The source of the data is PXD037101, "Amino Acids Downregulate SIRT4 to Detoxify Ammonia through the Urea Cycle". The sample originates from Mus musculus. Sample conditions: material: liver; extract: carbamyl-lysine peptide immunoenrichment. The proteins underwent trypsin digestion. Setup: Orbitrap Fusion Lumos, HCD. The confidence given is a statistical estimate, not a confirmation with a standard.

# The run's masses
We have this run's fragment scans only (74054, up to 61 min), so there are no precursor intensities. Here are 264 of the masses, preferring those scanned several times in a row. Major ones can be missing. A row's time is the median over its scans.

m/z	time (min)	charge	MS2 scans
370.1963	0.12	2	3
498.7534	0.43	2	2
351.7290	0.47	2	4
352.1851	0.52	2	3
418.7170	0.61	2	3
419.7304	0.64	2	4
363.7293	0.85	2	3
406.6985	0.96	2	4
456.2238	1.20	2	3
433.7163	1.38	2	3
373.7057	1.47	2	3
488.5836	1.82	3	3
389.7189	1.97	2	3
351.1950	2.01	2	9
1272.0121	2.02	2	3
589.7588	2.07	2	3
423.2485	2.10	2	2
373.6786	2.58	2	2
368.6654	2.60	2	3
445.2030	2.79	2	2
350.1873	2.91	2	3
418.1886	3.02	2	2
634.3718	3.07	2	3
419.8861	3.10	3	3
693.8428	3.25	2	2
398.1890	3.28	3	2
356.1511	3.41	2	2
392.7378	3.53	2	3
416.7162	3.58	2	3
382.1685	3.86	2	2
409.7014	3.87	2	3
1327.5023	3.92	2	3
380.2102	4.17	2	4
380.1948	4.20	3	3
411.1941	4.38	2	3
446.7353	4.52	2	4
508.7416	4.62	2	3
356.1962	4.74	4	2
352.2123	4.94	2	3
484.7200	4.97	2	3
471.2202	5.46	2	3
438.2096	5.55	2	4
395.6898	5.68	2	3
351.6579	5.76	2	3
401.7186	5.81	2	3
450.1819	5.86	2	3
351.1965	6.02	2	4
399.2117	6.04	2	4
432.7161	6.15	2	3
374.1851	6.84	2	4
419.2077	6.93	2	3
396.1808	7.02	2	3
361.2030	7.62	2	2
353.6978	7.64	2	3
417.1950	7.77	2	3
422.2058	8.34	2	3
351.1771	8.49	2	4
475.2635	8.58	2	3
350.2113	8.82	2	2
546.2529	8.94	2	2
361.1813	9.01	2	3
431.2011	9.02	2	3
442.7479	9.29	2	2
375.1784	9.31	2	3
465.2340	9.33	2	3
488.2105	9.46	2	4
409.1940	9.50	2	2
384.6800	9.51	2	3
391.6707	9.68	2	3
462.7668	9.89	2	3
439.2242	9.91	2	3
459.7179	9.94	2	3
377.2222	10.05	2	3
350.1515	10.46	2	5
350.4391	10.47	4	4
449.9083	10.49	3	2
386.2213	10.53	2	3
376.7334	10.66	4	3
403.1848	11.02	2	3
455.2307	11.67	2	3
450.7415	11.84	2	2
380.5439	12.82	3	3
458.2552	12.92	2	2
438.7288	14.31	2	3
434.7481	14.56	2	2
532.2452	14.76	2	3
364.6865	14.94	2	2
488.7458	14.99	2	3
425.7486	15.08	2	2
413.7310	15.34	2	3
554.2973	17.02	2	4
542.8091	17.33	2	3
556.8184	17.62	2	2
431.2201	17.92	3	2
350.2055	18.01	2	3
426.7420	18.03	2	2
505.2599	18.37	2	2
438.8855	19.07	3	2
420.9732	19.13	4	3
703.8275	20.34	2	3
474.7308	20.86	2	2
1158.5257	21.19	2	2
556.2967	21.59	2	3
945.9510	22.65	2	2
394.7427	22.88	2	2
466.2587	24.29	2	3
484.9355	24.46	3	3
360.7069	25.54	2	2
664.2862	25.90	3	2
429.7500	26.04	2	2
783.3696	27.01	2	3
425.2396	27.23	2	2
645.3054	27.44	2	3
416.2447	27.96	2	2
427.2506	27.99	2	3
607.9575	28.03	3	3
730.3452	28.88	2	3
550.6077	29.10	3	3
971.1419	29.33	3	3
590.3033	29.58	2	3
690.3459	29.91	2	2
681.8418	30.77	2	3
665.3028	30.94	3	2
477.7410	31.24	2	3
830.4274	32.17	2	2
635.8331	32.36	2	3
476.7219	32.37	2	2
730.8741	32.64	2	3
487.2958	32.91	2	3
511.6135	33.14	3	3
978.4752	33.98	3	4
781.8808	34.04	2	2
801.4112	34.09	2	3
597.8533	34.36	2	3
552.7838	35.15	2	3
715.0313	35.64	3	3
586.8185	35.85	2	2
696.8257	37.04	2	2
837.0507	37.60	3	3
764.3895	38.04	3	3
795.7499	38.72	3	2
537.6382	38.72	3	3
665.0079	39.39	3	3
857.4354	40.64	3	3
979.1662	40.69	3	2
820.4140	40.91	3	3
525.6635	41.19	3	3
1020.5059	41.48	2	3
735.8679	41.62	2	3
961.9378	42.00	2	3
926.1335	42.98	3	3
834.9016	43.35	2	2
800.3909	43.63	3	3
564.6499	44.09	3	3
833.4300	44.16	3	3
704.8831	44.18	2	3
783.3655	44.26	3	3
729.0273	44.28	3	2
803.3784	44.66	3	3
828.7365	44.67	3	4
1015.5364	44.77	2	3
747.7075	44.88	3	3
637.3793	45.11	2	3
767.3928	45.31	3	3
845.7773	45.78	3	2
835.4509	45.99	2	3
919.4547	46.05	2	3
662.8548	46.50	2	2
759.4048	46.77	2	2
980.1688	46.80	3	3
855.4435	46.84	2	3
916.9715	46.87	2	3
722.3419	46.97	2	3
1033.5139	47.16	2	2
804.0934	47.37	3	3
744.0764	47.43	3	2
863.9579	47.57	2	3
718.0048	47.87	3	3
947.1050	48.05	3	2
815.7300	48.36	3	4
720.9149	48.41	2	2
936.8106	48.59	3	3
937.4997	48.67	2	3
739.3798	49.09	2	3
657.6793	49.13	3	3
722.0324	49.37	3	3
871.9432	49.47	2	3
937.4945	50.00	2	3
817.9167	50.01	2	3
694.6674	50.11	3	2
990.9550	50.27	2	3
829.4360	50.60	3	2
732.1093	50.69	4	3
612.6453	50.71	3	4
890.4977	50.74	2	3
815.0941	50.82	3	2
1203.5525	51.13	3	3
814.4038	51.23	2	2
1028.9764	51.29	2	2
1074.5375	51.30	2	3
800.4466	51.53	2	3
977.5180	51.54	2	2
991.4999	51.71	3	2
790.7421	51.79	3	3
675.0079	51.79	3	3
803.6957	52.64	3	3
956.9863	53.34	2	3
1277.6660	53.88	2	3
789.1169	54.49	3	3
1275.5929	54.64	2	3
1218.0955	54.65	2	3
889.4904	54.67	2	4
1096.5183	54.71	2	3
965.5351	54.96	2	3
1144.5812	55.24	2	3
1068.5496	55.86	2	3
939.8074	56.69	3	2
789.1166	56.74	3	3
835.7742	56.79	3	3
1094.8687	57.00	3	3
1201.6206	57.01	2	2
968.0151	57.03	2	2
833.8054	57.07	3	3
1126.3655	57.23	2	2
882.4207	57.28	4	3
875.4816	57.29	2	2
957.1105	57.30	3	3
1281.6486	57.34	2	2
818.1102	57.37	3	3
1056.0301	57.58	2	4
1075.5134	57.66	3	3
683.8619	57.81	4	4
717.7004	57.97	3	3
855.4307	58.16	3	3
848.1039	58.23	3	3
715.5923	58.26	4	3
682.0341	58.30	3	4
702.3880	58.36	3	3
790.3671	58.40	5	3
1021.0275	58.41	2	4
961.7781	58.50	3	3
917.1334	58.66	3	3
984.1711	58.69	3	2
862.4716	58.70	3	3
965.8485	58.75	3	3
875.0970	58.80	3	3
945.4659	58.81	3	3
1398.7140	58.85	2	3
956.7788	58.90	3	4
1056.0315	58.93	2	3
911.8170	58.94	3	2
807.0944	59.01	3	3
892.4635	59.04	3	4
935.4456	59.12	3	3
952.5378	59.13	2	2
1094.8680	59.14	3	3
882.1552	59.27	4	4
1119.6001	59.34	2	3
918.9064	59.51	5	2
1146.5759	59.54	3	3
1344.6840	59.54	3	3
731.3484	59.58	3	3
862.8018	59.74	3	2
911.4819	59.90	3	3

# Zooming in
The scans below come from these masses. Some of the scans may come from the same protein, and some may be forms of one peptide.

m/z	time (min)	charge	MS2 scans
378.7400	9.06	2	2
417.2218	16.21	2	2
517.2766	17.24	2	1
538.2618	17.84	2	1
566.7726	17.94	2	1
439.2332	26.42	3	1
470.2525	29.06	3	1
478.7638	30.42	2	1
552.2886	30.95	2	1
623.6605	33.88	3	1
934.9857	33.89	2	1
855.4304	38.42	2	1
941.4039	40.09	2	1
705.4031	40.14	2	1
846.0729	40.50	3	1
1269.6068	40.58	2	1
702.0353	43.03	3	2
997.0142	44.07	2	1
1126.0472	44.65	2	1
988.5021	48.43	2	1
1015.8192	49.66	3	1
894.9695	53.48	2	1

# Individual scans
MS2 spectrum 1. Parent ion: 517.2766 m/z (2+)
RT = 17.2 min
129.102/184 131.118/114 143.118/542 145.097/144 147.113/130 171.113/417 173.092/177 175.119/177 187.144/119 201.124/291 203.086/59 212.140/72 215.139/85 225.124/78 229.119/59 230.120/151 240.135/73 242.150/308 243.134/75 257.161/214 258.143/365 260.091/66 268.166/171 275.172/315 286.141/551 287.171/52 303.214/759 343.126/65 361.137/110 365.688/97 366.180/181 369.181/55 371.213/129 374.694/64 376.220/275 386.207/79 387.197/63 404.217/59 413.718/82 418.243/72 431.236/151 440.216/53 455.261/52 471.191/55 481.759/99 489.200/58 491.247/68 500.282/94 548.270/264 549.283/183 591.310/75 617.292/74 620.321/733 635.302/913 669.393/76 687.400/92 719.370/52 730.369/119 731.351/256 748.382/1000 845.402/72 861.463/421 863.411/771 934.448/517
Fragment annotation: 175.119 is y1, 303.214 is y2, 418.243 is y3, 549.283 is y4, 620.321 is y5, 748.382 is y6, 374.694 is y6^2, 861.463 is y7, 431.236 is y7^2, 481.759 is y8^2, 173.092 is b2, 730.369 is y6-H2O, 365.688 is y6-H2O^2, 366.180 is y6-NH3^2, 268.166 is b3-H2O, 145.097 is a2
Peptide: ATLQAMDKR
Match confidence: 99%
From: Kynurenine--oxoglutarate transaminase 1 (Kyat1, Q8BTY1)
Another precursor seems to contribute: VADISGDTQK, 2+, precursor 517.26. Ions: 147.113 is y1, 171.113 is b2, 275.172 is y2, 286.141 is b3, 376.220 is y3, 491.247 is y4, 548.270 is y5, 635.302 is y6, 863.411 is y8, 934.448 is y9

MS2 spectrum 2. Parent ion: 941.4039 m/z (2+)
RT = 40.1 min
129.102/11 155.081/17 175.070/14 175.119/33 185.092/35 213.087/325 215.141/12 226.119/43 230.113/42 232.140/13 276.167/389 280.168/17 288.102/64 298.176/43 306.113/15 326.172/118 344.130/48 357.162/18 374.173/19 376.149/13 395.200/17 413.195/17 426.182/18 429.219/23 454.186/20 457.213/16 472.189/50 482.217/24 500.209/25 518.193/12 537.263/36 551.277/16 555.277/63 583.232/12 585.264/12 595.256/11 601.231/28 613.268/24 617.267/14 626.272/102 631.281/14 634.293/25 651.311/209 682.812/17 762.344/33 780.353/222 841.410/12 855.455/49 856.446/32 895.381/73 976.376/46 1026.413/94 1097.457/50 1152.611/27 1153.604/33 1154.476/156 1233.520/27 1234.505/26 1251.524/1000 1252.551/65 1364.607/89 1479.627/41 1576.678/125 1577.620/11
Fragment annotation: 175.119 is y1, 276.167 is y2, 651.311 is y5, 780.353 is y6, 895.381 is y7, 1026.413 is y8, 1097.457 is y9, 1154.476 is y10, 1251.524 is y11, 626.272 is y11^2, 1364.607 is y12, 682.812 is y12^2, 1479.627 is y13, 1576.678 is y14, 175.070 is b2, 306.113 is b3, 518.193 is b5, 631.281 is b6, 374.173 is y3-NH3, 634.293 is y5-NH3, 762.344 is y6-H2O, 1233.520 is y11-H2O, 1234.505 is y11-NH3, 617.267 is y11-H2O^2, 288.102 is b3-H2O, 613.268 is b6-H2O, 155.081 is internal PG, 185.092 is internal PD-CO, 213.087 is internal PD, 226.119 is internal PGA, 326.172 is internal PDL, 344.130 is internal MPD, 357.162 is internal PGAM, 376.149 is internal PYD, 457.213 is internal MPDL, 472.189 is internal PGAMD, 601.231 is internal PGAMDE
Peptide: SSMPDLPGAMDEPYDTR
Match confidence: 99%
From: Kynurenine--oxoglutarate transaminase 1 (Kyat1, Q8BTY1)

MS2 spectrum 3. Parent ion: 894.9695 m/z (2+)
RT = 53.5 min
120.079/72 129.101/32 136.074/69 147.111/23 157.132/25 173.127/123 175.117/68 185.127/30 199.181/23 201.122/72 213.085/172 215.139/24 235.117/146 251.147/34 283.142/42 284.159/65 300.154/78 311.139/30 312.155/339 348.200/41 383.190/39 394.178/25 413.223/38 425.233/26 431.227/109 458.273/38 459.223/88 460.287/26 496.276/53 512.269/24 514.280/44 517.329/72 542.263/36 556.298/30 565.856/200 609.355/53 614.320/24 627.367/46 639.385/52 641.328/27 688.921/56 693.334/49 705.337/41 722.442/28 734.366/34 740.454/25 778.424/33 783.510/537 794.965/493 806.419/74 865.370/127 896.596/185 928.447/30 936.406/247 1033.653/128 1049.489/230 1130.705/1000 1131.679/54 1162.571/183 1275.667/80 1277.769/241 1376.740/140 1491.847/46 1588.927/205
Fragment annotation: 175.117 is y1, 458.273 is y4, 705.337 is y6, 865.370 is y7, 936.406 is y8, 1049.489 is y9, 1162.571 is y10, 1275.667 is y11, 185.127 is b2, 300.154 is b3, 514.280 is b5, 627.367 is b6, 740.454 is b7, 496.276 is b5-H2O, 609.355 is b6-H2O, 722.442 is b7-H2O, 157.132 is a2, 284.159 is internal PSV
Peptide: ALDITLLLAC(cam)C(cam)SPSVR
Match confidence: 99%
From: Sulfate anion transporter 1 (Slc26a1, P58735)

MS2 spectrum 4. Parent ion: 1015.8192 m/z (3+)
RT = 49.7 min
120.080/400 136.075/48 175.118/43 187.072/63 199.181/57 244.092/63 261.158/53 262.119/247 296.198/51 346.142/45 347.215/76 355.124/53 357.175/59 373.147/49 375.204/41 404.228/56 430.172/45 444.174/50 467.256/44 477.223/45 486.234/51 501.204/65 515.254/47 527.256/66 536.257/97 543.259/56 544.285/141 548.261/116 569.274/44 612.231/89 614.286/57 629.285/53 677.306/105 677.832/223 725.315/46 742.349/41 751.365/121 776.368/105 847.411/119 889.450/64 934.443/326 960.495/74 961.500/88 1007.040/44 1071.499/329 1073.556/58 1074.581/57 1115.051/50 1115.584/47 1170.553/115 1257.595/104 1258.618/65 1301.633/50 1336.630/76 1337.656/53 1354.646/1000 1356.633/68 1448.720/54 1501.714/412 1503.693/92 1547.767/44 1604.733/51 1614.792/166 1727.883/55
Fragment annotation: 175.118 is y1, 477.223 is y4, 548.261 is y5, 677.306 is y6, 776.368 is y7, 847.411 is y8, 934.443 is y9, 1071.499 is y10, 536.257 is y10^2, 1170.553 is y11, 1257.595 is y12, 1354.646 is y13, 677.832 is y13^2, 1501.714 is y14, 751.365 is y14^2, 1614.792 is y15, 1727.883 is y16, 262.119 is b3, 375.204 is b4, 527.256 is y10-H2O^2, 1336.630 is y13-H2O, 742.349 is y14-H2O^2, 543.259 is b6-H2O, 187.072 is internal GE, 244.092 is internal EN, 261.158 is internal FL, 357.175 is internal NEL, 444.174 is internal GEEQ, 120.080 is imm F
Peptide: GGFLGEEQGAENELLFPSVHSAVEAAC(cam)AR
Match confidence: 99%
From: Sulfate anion transporter 1 (Slc26a1, P58735)

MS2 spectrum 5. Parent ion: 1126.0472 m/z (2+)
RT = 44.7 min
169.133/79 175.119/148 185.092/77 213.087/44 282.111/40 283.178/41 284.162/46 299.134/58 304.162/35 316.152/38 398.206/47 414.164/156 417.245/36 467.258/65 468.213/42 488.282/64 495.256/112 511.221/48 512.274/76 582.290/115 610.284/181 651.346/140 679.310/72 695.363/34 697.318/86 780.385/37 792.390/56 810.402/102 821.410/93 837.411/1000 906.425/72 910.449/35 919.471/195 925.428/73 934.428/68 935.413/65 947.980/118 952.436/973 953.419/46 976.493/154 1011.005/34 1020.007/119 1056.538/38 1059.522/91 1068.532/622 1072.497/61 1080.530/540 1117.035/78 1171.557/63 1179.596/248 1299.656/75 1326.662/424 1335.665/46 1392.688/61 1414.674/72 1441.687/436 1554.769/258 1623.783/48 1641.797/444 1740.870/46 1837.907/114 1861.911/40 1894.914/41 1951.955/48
Fragment annotation: 175.119 is y1, 304.162 is y2, 417.245 is y3, 488.282 is y4, 651.346 is y5, 780.385 is y6, 837.411 is y7, 952.436 is y8, 1080.530 is y9, 1179.596 is y10, 1326.662 is y11, 1441.687 is y12, 1554.769 is y13, 1641.797 is y14, 821.410 is y14^2, 1740.870 is y15, 1837.907 is y16, 919.471 is y16^2, 947.980 is y17^2, 1951.955 is y18, 976.493 is y18^2, 1020.007 is y19^2, 1068.532 is y20^2, 213.087 is b2, 414.164 is b5, 511.221 is b6, 610.284 is b7, 697.318 is b8, 810.402 is b9, 925.428 is b10, 1072.497 is b11, 1171.557 is b12, 1299.656 is b13, 1414.674 is b14, 934.428 is y8-H2O, 935.413 is y8-NH3, 1623.783 is y14-H2O, 910.449 is y16-H2O^2, 1011.005 is y19-H2O^2, 1059.522 is y20-H2O^2, 282.111 is b3-H2O, 679.310 is b8-H2O, 792.390 is b9-H2O, 185.092 is a2, 582.290 is a7, 1117.035 is prec-H2O^2, 284.162 is internal PVS, 299.134 is internal PSGG, 316.152 is internal SLD, 495.256 is internal PSGGPV, 512.274 is internal PVSLD
Peptide: DPSGGPVSLDFVKN(deam)GEYALER
Match confidence: 99%
From: Sarcosine dehydrogenase, mitochondrial (Sardh, Q99LB7)

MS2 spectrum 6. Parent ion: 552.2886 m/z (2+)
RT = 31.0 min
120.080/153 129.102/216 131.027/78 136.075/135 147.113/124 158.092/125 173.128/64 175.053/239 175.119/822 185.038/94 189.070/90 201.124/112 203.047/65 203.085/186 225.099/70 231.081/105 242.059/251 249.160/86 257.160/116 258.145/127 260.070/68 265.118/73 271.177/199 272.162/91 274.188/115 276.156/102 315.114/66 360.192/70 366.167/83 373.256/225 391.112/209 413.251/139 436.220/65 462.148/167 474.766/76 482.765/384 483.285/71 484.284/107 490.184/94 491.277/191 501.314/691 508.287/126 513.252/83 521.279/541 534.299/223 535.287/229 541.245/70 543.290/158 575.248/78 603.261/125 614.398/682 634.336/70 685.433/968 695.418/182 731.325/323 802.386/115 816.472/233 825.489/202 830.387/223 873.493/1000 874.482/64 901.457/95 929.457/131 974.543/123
Fragment annotation: 175.119 is y1, 274.188 is y2, 373.256 is y3, 501.314 is y4, 614.398 is y5, 685.433 is y6, 816.472 is y7, 873.493 is y8, 231.081 is b2, 490.184 is b5, 603.261 is b6, 731.325 is b7, 830.387 is b8, 929.457 is b9, 158.092 is y1-NH3, 257.160 is y2-NH3, 484.284 is y4-NH3, 203.085 is a2, 901.457 is a9, 543.290 is prec-H2O^2, 189.070 is internal GM
Peptide: M(ox)T(-h2o)GMALQVVR
Match confidence: 90%
From: Mitochondrial dicarboxylate carrier (Slc25a10, Q9QZD8)

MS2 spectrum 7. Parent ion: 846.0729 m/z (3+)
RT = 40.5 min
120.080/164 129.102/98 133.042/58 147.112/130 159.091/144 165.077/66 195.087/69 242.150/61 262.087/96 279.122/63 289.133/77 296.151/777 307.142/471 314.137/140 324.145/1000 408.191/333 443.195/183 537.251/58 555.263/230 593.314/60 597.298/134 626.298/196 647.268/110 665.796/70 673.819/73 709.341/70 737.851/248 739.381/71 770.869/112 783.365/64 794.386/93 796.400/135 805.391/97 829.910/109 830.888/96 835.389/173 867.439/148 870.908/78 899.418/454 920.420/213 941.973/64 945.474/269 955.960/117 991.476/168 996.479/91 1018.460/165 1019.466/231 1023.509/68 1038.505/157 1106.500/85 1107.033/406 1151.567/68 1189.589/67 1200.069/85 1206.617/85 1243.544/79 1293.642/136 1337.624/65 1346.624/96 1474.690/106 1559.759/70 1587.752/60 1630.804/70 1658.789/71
Fragment annotation: 147.112 is y1, 307.142 is y2, 408.191 is y3, 555.263 is y4, 626.298 is y5, 739.381 is y6, 796.400 is y7, 867.439 is y8, 996.479 is y9, 1206.617 is y11, 1293.642 is y12, 945.474 is y17^2, 1038.505 is y19^2, 1107.033 is y20^2, 1200.069 is y21^2, 324.145 is b2, 647.268 is b5, 1243.544 is b10, 665.796 is b11^2, 770.869 is b13^2, 835.389 is b14^2, 870.908 is b15^2, 899.418 is b16^2, 955.960 is b17^2, 991.476 is b18^2, 129.102 is y1-H2O, 289.133 is y2-H2O, 537.251 is y4-H2O, 1189.589 is y11-NH3, 443.195 is b3-H2O, 296.151 is a2, 242.150 is internal AGL, 262.087 is internal TC(cam), 120.080 is imm F, 133.042 is imm C(cam), 159.091 is imm W
Peptide: HWHADLRPDDSPLEAGLAFTC(cam)K
Match confidence: 99%
From: Sarcosine dehydrogenase, mitochondrial (Sardh, Q99LB7)

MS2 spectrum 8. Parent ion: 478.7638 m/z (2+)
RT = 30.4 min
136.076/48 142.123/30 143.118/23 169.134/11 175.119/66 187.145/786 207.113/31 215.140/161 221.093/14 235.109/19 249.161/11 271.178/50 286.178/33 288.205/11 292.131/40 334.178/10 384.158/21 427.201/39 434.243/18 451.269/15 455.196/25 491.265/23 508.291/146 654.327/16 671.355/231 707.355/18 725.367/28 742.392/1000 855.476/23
Fragment annotation: 175.119 is y1, 288.205 is y2, 451.269 is y3, 508.291 is y4, 671.355 is y5, 742.392 is y6, 855.476 is y7, 215.140 is b2, 286.178 is b3, 271.178 is y2-NH3, 434.243 is y3-NH3, 491.265 is y4-NH3, 654.327 is y5-NH3, 725.367 is y6-NH3, 187.145 is a2, 207.113 is internal AY-CO, 221.093 is internal YG, 235.109 is internal AY, 292.131 is internal AYG, 334.178 is internal GYI, 384.158 is internal YGY, 455.196 is internal AYGY, 136.076 is imm Y
Peptide: TIAYGYIR
Match confidence: 99%
From: Sarcosine dehydrogenase, mitochondrial (Sardh, Q99LB7)

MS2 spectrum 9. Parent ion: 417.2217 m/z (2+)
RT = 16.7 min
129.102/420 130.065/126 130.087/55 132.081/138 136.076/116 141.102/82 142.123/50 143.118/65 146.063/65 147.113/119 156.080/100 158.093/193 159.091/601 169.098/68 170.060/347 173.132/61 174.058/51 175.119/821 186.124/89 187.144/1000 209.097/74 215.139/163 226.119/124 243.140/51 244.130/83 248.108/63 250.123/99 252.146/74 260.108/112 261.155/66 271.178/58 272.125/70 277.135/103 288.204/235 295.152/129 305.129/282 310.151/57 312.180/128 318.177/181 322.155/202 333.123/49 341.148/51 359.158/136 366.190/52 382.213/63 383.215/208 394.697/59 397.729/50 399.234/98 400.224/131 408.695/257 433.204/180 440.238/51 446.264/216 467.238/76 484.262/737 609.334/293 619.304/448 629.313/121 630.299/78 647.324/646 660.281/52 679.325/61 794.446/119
Fragment annotation: 147.113 is y1, 261.155 is y2, 318.177 is y3, 433.204 is y4, 619.304 is y6, 215.139 is b2, 129.102 is y1-H2O, 130.087 is y1-NH3, 244.130 is y2-NH3, 187.144 is a2, 272.125 is internal VDG, 359.158 is internal SVDG
Peptide: TISVDGNK
Match confidence: 99%
From: Ras-related protein Rab-18 (Rab18, P35293)

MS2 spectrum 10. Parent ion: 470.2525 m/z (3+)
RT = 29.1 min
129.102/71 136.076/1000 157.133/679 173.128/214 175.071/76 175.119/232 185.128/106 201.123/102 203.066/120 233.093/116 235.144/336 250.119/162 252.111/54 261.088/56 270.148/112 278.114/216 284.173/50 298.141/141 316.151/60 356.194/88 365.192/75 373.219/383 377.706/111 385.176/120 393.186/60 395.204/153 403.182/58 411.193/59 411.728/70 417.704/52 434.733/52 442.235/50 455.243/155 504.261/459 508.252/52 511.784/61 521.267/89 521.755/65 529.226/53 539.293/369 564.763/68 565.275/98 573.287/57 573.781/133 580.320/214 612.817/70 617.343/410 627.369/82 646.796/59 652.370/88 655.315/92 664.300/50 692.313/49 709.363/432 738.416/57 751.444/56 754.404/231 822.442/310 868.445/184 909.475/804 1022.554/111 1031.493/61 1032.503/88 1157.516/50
Fragment annotation: 175.119 is y1, 395.204 is y3, 580.320 is y4, 709.363 is y5, 822.442 is y6, 411.728 is y6^2, 909.475 is y7, 455.243 is y7^2, 1022.554 is y8, 511.784 is y8^2, 612.817 is y10^2, 185.128 is b2, 157.133 is a2, 173.128 is internal SL-CO, 175.071 is internal DS-CO, 201.123 is internal SL, 203.066 is internal DS, 298.141 is internal IDS-H2O, 316.151 is internal IDS, 403.182 is internal DSLS, 136.076 is imm Y
Peptide: AIDSLSIEK(cam)GYR
Match confidence: 75%
From: Sarcosine dehydrogenase, mitochondrial (Sardh, Q99LB7), if the peptide is right

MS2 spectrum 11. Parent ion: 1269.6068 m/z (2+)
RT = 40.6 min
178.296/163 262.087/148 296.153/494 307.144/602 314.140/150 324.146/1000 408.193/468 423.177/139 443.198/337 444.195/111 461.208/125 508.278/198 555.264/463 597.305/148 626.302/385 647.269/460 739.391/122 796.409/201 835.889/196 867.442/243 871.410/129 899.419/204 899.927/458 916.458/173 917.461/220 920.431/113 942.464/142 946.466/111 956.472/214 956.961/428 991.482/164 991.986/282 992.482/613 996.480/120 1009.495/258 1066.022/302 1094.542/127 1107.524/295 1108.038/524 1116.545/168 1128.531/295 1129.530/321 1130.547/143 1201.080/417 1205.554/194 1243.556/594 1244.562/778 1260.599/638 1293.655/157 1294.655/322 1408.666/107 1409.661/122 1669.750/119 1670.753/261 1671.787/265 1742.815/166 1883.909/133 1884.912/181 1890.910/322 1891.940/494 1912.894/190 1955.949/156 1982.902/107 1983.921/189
Fragment annotation: 307.144 is y2, 408.193 is y3, 555.264 is y4, 626.302 is y5, 739.391 is y6, 796.409 is y7, 867.442 is y8, 996.480 is y9, 1293.655 is y12, 1408.666 is y13, 324.146 is b2, 461.208 is b3, 647.269 is b5, 916.458 is b7, 1128.531 is b9, 1243.556 is b10, 1669.750 is b14, 899.419 is b16^2, 991.482 is b18^2, 443.198 is b3-H2O, 1409.661 is b12-H2O, 296.153 is a2, 899.927 is b16^2 isotope, 917.461 is b7 isotope, 991.986 is b18^2 isotope, 992.482 is b18^2 2nd isotope, 1129.530 is b9 isotope, 1244.562 is b10 isotope, 1294.655 is y12 isotope, 1670.753 is b14 isotope
Peptide: HWHADLRPDDSPLEAGLAFTC(cam)K at M+2
Match confidence: 99%
From: Sarcosine dehydrogenase, mitochondrial (Sardh, Q99LB7)

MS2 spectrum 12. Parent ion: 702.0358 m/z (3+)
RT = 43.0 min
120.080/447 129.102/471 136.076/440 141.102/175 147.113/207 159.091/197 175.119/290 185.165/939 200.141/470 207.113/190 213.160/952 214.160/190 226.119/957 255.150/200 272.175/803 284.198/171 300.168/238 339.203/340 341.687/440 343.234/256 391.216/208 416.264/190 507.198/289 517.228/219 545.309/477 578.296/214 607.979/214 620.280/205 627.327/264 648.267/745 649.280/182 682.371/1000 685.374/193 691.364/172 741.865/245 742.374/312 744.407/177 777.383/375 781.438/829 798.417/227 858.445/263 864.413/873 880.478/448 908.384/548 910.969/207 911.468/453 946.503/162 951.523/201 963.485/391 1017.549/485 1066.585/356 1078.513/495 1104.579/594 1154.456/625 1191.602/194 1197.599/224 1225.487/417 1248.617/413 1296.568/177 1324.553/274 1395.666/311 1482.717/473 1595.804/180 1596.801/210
Fragment annotation: 147.113 is y1, 777.383 is y6, 864.413 is y7, 963.485 is y8, 1078.513 is y9, 1191.602 is y10, 1248.617 is y11, 1395.666 is y12, 1482.717 is y13, 741.865 is y13^2, 1595.804 is y14, 798.417 is y14^2, 910.969 is y16^2, 213.160 is b2, 284.198 is b3, 129.102 is y1-H2O, 185.165 is a2, 339.203 is internal PQI, 120.080 is imm F, 1596.801 is y14 isotope
Peptide: VLAPQISFGLDVSSEEERK
Match confidence: 99%
From: Ribosyldihydronicotinamide dehydrogenase [quinone] (Nqo2, Q9JI75)
Another precursor seems to contribute: DRMNMPYMDAVVHEIQR, 3+, precursor 702.33. Ions: 175.119 is y1, 416.264 is y3, 545.309 is y4, 648.267 is b5, 682.371 is y5, 781.438 is y6, 908.384 is b7, 1154.456 is b9, 1225.487 is b10, 1324.553 is b11

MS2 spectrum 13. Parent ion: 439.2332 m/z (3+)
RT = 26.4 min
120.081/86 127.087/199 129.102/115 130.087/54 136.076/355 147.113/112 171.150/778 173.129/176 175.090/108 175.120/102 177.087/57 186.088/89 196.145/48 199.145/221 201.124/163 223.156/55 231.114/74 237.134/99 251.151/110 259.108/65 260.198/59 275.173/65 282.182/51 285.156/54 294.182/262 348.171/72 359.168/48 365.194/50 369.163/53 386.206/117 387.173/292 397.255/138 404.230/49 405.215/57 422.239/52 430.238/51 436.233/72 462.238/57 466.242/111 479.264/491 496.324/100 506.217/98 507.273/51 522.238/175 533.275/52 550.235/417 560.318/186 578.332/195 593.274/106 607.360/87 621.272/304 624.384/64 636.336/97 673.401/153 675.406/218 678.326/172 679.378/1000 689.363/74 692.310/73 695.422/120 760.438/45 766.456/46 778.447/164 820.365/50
Fragment annotation: 147.113 is y1, 260.198 is y2, 397.255 is y3, 496.324 is y4, 624.384 is y5, 695.422 is y6, 766.456 is y7, 387.173 is b4, 550.235 is b5, 621.272 is b6, 692.310 is b7, 820.365 is b8, 129.102 is y1-H2O, 130.087 is y1-NH3, 607.360 is y5-NH3, 369.163 is b4-H2O, 522.238 is a5, 593.274 is a6, 365.194 is internal QVH, 436.233 is internal AQVH, 136.076 is imm Y
Peptide: M(ox)GVT(-h2o)YAAQVHLK
Match confidence: 85%
From: Sarcosine dehydrogenase, mitochondrial (Sardh, Q99LB7)

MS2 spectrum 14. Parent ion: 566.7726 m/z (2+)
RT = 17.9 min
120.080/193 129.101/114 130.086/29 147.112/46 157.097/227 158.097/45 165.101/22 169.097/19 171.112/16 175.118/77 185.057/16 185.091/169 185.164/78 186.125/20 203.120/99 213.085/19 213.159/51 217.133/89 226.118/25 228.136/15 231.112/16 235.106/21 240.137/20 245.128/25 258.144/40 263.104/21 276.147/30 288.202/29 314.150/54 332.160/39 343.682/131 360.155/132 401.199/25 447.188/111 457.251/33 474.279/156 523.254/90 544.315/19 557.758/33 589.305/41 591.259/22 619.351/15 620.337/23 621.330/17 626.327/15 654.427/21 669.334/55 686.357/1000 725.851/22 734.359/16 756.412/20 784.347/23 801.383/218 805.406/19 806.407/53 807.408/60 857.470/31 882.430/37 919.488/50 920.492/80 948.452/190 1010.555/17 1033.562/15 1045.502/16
Fragment annotation: 175.118 is y1, 474.279 is y3, 589.305 is y4, 686.357 is y5, 343.682 is y5^2, 801.383 is y6, 401.199 is y6^2, 948.452 is y7, 1045.502 is y8, 523.254 is y8^2, 185.091 is b2, 332.160 is b3, 447.188 is b4, 457.251 is y3-NH3, 669.334 is y5-NH3, 314.150 is b3-H2O, 157.097 is a2, 213.085 is internal DP, 217.133 is internal PF-CO, 235.106 is internal FD-CO, 245.128 is internal PF, 263.104 is internal FD, 360.155 is internal PFD, 120.080 is imm F
Peptide: SPFDPDNK(cam)R
Match confidence: 75%
From: Sarcosine dehydrogenase, mitochondrial (Sardh, Q99LB7), if the peptide is right

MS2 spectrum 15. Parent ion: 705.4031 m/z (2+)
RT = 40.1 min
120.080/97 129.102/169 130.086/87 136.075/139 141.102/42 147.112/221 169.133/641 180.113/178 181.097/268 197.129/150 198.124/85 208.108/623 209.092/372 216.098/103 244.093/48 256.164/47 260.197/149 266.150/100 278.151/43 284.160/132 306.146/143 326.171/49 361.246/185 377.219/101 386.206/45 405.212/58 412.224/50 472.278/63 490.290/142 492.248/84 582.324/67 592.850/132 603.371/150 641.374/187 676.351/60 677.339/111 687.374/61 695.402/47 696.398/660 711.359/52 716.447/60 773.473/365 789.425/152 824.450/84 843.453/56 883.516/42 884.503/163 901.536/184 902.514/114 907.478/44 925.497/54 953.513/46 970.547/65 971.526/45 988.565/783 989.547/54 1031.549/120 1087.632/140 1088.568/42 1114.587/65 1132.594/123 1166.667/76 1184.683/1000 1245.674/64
Fragment annotation: 147.112 is y1, 260.197 is y2, 361.246 is y3, 490.290 is y4, 603.371 is y5, 716.447 is y6, 773.473 is y7, 901.536 is y8, 988.565 is y9, 1087.632 is y10, 1184.683 is y11, 592.850 is y11^2, 641.374 is y12^2, 129.102 is y1-H2O, 130.086 is y1-NH3, 472.278 is y4-H2O, 883.516 is y8-H2O, 884.503 is y8-NH3, 970.547 is y9-H2O, 971.526 is y9-NH3, 1166.667 is y11-H2O, 208.108 is b2-H2O, 209.092 is b2-NH3, 306.146 is b3-NH3, 405.212 is b4-NH3, 492.248 is b5-NH3, 676.351 is b7-H2O, 789.425 is b8-H2O, 902.514 is b9-H2O, 1031.549 is b10-H2O, 1132.594 is b11-H2O, 1245.674 is b12-H2O, 198.124 is a2, 696.398 is prec-H2O^2, 169.133 is internal PV-CO, 197.129 is internal PV, 216.098 is internal SQ, 266.150 is internal PVS-H2O, 284.160 is internal PVS, 386.206 is internal SQGL, 582.324 is internal PVSQGL
Peptide: QPPVSQGLLETLK
Match confidence: 99%
From: Sulfate anion transporter 1 (Slc26a1, P58735)

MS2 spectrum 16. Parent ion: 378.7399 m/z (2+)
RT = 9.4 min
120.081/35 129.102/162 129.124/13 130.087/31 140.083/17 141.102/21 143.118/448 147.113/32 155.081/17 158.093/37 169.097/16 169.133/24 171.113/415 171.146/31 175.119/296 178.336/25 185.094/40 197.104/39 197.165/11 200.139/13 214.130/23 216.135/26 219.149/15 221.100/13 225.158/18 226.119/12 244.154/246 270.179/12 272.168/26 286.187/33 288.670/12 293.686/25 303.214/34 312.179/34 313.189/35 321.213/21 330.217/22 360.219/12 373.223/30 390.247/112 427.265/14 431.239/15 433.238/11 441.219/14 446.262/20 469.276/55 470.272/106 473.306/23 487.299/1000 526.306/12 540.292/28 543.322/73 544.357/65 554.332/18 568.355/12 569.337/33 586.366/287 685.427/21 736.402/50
Fragment annotation: 175.119 is y1, 303.214 is y2, 390.247 is y3, 487.299 is y4, 244.154 is y4^2, 586.366 is y5, 293.686 is y5^2, 685.427 is y6, 171.113 is b2, 270.179 is b3, 158.093 is y1-NH3, 286.187 is y2-NH3, 373.223 is y3-NH3, 470.272 is y4-NH3, 568.355 is y5-H2O, 569.337 is y5-NH3, 143.118 is a2, 185.094 is internal PS, 216.135 is internal SK, 313.189 is internal PSK
Peptide: AVVPSKR
Match confidence: 99%
From: Heterogeneous nuclear ribonucleoproteins C1/C2 (Hnrnpc, Q9Z204)

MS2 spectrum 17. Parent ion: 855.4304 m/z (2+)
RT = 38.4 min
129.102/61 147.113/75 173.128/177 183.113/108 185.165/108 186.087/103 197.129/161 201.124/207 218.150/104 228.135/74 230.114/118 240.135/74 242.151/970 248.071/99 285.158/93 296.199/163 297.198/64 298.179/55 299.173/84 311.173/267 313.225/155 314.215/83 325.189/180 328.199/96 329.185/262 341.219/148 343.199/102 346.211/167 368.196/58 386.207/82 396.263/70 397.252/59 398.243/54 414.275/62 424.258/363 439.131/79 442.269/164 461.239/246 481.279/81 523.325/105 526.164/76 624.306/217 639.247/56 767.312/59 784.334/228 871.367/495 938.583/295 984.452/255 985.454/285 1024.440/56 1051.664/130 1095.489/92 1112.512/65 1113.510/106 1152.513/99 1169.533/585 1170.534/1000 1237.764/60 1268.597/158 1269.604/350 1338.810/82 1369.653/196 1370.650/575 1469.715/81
Fragment annotation: 147.113 is y1, 218.150 is y2, 346.211 is y3, 461.239 is y4, 624.306 is y5, 784.334 is y6, 871.367 is y7, 984.452 is y8, 1112.512 is y9, 1169.533 is y10, 1268.597 is y11, 1369.653 is y12, 242.151 is b3, 341.219 is b4, 442.269 is b5, 129.102 is y1-H2O, 201.124 is y2-NH3, 328.199 is y3-H2O, 329.185 is y3-NH3, 767.312 is y6-NH3, 1095.489 is y9-NH3, 1152.513 is y10-NH3, 424.258 is b5-H2O, 523.325 is b6-H2O, 313.225 is a4, 414.275 is a5, 186.087 is internal GQ, 248.071 is internal SC(cam), 285.158 is internal VGQ, 299.173 is internal GQL, 386.207 is internal TVGQ, 398.243 is internal VGQL, 439.131 is internal C(cam)YD, 526.164 is internal SC(cam)YD, 985.454 is y8 isotope
Peptide: GALVTVGQLSC(cam)YDQAK
Match confidence: 99%
From: Mitochondrial dicarboxylate carrier (Slc25a10, Q9QZD8)

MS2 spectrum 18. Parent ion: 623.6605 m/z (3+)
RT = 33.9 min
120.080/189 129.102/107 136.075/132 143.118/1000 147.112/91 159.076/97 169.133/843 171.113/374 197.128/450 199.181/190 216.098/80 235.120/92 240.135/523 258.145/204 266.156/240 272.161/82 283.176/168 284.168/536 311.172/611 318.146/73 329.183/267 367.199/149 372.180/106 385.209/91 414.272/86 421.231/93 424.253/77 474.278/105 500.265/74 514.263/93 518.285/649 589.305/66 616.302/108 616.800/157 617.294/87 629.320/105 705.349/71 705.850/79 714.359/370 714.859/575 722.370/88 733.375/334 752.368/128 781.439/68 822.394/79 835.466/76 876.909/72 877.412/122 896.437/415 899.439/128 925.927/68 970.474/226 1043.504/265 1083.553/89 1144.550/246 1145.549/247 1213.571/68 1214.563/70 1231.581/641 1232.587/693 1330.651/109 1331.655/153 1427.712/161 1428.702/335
Fragment annotation: 147.112 is y1, 284.168 is y2, 421.231 is y3, 518.285 is y4, 733.375 is y6, 896.437 is y7, 1043.504 is y8, 1144.550 is y9, 1231.581 is y10, 616.302 is y10^2, 1330.651 is y11, 1427.712 is y12, 714.359 is y12^2, 171.113 is b2, 258.145 is b3, 329.183 is b4, 129.102 is y1-H2O, 629.320 is y5-NH3, 1213.571 is y10-H2O, 1214.563 is y10-NH3, 705.349 is y12-H2O^2, 705.850 is y12-NH3^2, 240.135 is b3-H2O, 311.172 is b4-H2O, 424.253 is b5-H2O, 143.118 is a2, 159.076 is internal SA, 169.133 is internal PV-CO, 197.128 is internal PV, 216.098 is internal SQ, 235.120 is internal PH, 272.161 is internal LSA, 372.180 is internal PHH, 385.209 is internal PVST, 120.080 is imm F, 136.075 is imm Y, 616.800 is y10^2 isotope, 714.859 is y12^2 isotope, 1145.549 is y9 isotope, 1232.587 is y10 isotope, 1331.655 is y11 isotope
Peptide: GLSAIPVSTFYSQPHHK
Match confidence: 99%
From: Kynurenine--oxoglutarate transaminase 1 (Kyat1, Q8BTY1)

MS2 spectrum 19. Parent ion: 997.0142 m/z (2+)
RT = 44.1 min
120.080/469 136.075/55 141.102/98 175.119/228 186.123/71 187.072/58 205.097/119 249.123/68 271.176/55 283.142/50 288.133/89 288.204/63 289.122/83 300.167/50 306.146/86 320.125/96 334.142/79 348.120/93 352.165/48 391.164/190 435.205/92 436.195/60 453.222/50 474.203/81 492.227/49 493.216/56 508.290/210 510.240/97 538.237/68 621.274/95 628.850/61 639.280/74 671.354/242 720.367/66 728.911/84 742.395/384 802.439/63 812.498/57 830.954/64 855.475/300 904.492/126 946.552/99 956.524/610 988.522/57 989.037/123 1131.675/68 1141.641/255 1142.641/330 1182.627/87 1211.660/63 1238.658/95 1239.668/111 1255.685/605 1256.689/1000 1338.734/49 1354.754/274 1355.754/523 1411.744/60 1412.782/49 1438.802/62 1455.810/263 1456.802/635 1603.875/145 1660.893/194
Compared with scan 8, the neutral mass is about 1036.50 Da heavier. The peaks in common include scan 8's y1, y2, y4, y5, y6 and y7.
Fragment annotation: 175.119 is y1, 288.204 is y2, 508.290 is y4, 671.354 is y5, 742.395 is y6, 855.475 is y7, 956.524 is y8, 1141.641 is y9, 1255.685 is y10, 1354.754 is y11, 1455.810 is y12, 187.072 is b2, 334.142 is b3, 391.164 is b4, 538.237 is b5, 639.280 is b6, 271.176 is y2-NH3, 1238.658 is y10-NH3, 621.274 is b6-H2O, 306.146 is a3, 510.240 is a5, 205.097 is internal FG, 249.123 is internal FT, 300.167 is internal NK(cam), 320.125 is internal DFG, 352.165 is internal FGF, 120.080 is imm F, 136.075 is imm Y, 1142.641 is y9 isotope, 1239.668 is y10-NH3 isotope
Peptide: ADFGFTVNK(cam)TIAYGYIR
Match confidence: 90%
From: Sarcosine dehydrogenase, mitochondrial (Sardh, Q99LB7)

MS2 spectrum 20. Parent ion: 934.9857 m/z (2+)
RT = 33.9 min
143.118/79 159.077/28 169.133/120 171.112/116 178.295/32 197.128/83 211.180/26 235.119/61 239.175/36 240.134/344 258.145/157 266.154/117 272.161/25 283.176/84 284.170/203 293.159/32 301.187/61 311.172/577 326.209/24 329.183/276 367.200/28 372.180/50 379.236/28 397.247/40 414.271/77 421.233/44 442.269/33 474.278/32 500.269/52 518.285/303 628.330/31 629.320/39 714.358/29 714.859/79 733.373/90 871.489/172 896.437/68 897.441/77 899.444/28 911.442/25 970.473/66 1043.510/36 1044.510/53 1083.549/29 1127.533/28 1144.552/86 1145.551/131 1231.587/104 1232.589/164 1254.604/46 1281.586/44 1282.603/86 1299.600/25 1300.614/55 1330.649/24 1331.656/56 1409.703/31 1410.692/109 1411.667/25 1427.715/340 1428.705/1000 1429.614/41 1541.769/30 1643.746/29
Same neutral mass as scan 18, in a different charge state and at about the same time. Recurring here: that scan's y6, y7, y8, y9, y10, y11, y12 and y12^2.
Fragment annotation: 284.170 is y2, 421.233 is y3, 518.285 is y4, 733.373 is y6, 896.437 is y7, 1043.510 is y8, 1144.552 is y9, 1231.587 is y10, 1330.649 is y11, 1427.715 is y12, 714.358 is y12^2, 171.112 is b2, 258.145 is b3, 329.183 is b4, 442.269 is b5, 629.320 is y5-NH3, 1127.533 is y9-NH3, 1409.703 is y12-H2O, 1410.692 is y12-NH3, 240.134 is b3-H2O, 311.172 is b4-H2O, 143.118 is a2, 301.187 is a4, 414.271 is a5, 159.077 is internal SA, 169.133 is internal PV-CO, 197.128 is internal PV, 235.119 is internal PH, 272.161 is internal LSA, 372.180 is internal PHH, 397.247 is internal IPVS, 897.441 is y7 isotope
Peptide: GLSAIPVSTFYSQPHHK
Match confidence: 99%
From: Kynurenine--oxoglutarate transaminase 1 (Kyat1, Q8BTY1)

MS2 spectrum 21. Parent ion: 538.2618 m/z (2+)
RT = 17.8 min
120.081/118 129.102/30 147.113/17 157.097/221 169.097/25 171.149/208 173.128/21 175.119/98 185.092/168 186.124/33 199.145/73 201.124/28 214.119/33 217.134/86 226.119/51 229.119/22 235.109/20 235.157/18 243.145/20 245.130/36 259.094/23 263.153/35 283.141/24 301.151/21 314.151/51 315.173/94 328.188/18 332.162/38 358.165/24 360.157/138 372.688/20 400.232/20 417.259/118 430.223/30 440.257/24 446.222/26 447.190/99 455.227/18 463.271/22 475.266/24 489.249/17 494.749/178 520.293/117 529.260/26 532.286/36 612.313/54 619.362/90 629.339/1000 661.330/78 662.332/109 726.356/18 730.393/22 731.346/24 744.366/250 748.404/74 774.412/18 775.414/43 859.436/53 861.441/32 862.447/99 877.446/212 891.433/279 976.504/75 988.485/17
Fragment annotation: 175.119 is y1, 417.259 is y3, 532.286 is y4, 629.339 is y5, 315.173 is y5^2, 744.366 is y6, 372.688 is y6^2, 891.433 is y7, 446.222 is y7^2, 988.485 is y8, 494.749 is y8^2, 185.092 is b2, 332.162 is b3, 447.190 is b4, 400.232 is y3-NH3, 612.313 is y5-NH3, 726.356 is y6-H2O, 314.151 is b3-H2O, 157.097 is a2, 529.260 is prec-H2O^2, 217.134 is internal PF-CO, 243.145 is internal NK, 245.130 is internal PF, 360.157 is internal PFD, 455.227 is internal PDNK, 120.081 is imm F
Peptide: SPFDPDNKR
Match confidence: 99%
From: Sarcosine dehydrogenase, mitochondrial (Sardh, Q99LB7)
Another precursor seems to contribute: VNSLGETAQR, 2+, precursor 537.78. Ions: 214.119 is b2, 301.151 is b3, 475.266 is y4, 661.330 is y6, 774.412 is y7, 861.441 is y8

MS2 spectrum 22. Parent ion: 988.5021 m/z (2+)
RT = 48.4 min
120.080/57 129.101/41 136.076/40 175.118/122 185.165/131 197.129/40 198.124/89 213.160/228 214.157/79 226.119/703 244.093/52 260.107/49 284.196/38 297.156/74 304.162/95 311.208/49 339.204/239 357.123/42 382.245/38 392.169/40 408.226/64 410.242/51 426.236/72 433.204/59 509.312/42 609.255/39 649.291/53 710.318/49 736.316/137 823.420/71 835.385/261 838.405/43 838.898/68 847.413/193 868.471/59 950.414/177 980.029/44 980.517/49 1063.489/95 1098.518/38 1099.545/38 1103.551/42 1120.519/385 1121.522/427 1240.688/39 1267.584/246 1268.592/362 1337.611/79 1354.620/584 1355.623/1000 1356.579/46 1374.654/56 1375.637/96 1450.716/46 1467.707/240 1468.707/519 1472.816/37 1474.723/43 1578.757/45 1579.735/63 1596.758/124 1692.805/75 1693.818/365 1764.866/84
Against scan 12, this peptide measures about 128.10 Da lighter. Recurring here: that scan's b2 and b3. Moved by the same mass: scan 12's y6 to 649.291 (y5 here), y7 to 736.316 (y6 here), y8 to 835.385 (y7 here), y9 to 950.414 (y8 here), y10 to 1063.489 (y9 here).
Fragment annotation: 175.118 is y1, 304.162 is y2, 433.204 is y3, 649.291 is y5, 736.316 is y6, 835.385 is y7, 950.414 is y8, 1063.489 is y9, 1120.519 is y10, 1267.584 is y11, 1354.620 is y12, 1467.707 is y13, 1692.805 is y15, 213.160 is b2, 284.196 is b3, 509.312 is b5, 1240.688 is b12, 1337.611 is y12-NH3, 1578.757 is y14-NH3, 838.405 is y15-NH3^2, 185.165 is a2, 297.156 is internal APQ, 339.204 is internal PQI, 410.242 is internal LAPQ, 426.236 is internal PQIS, 120.080 is imm F, 1121.522 is y10 isotope, 1268.592 is y11 isotope
Peptide: VLAPQISFGLDVSSEEER
Match confidence: 99%
From: Ribosyldihydronicotinamide dehydrogenase [quinone] (Nqo2, Q9JI75)

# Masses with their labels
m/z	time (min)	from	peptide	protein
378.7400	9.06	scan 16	AVVPSKR	Hnrnpc
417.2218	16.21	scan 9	TISVDGNK	Rab18
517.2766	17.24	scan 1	ATLQAMDKR	Kyat1
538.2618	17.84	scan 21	SPFDPDNKR	Sardh
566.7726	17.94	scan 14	SPFDPDNK(cam)R (uncertain)	Sardh, if the peptide is right
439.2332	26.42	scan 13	M(ox)GVT(-h2o)YAAQVHLK	Sardh
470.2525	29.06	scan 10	AIDSLSIEK(cam)GYR (uncertain)	Sardh, if the peptide is right
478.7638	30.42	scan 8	TIAYGYIR	Sardh
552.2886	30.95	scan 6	M(ox)T(-h2o)GMALQVVR	Slc25a10
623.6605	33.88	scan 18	GLSAIPVSTFYSQPHHK	Kyat1
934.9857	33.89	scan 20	GLSAIPVSTFYSQPHHK	Kyat1
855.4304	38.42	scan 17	GALVTVGQLSC(cam)YDQAK	Slc25a10
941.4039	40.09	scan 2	SSMPDLPGAMDEPYDTR	Kyat1
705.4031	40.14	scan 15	QPPVSQGLLETLK	Slc26a1
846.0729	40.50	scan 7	HWHADLRPDDSPLEAGLAFTC(cam)K	Sardh
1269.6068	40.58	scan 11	HWHADLRPDDSPLEAGLAFTC(cam)K at M+2	Sardh
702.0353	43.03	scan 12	VLAPQISFGLDVSSEEERK	Nqo2
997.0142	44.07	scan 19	ADFGFTVNK(cam)TIAYGYIR	Sardh
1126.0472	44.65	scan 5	DPSGGPVSLDFVKN(deam)GEYALER	Sardh
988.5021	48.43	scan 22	VLAPQISFGLDVSSEEER	Nqo2
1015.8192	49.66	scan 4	GGFLGEEQGAENELLFPSVHSAVEAAC(cam)AR	Slc26a1
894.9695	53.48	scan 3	ALDITLLLAC(cam)C(cam)SPSVR	Slc26a1

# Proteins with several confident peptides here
- Scans 1, 2, 18 and 20: 3 peptides of Kynurenine--oxoglutarate transaminase 1 (Kyat1, Q8BTY1). These scans cover residues 349-365, 375-391 and 406-414 of its 424 residues.
- Scans 3, 4 and 15: 3 peptides of Sulfate anion transporter 1 (Slc26a1, P58735). These scans cover residues 20-32, 644-659 and 665-693 of its 704 residues.
- Scans 5, 7, 8, 11, 13, 19 and 21: 6 peptides of Sarcosine dehydrogenase, mitochondrial (Sardh, Q99LB7). These scans cover residues 780-801 and 856-914 of its 919 residues. Scans 10 and 14 may belong here too.
- Scans 6 and 17: 2 peptides of Mitochondrial dicarboxylate carrier (Slc25a10, Q9QZD8). These scans cover residues 43-52 and 170-185 of its 287 residues.
- Scans 12 and 22: 2 peptides of Ribosyldihydronicotinamide dehydrogenase [quinone] (Nqo2, Q9JI75). These scans cover residues 184-202 of its 231 residues.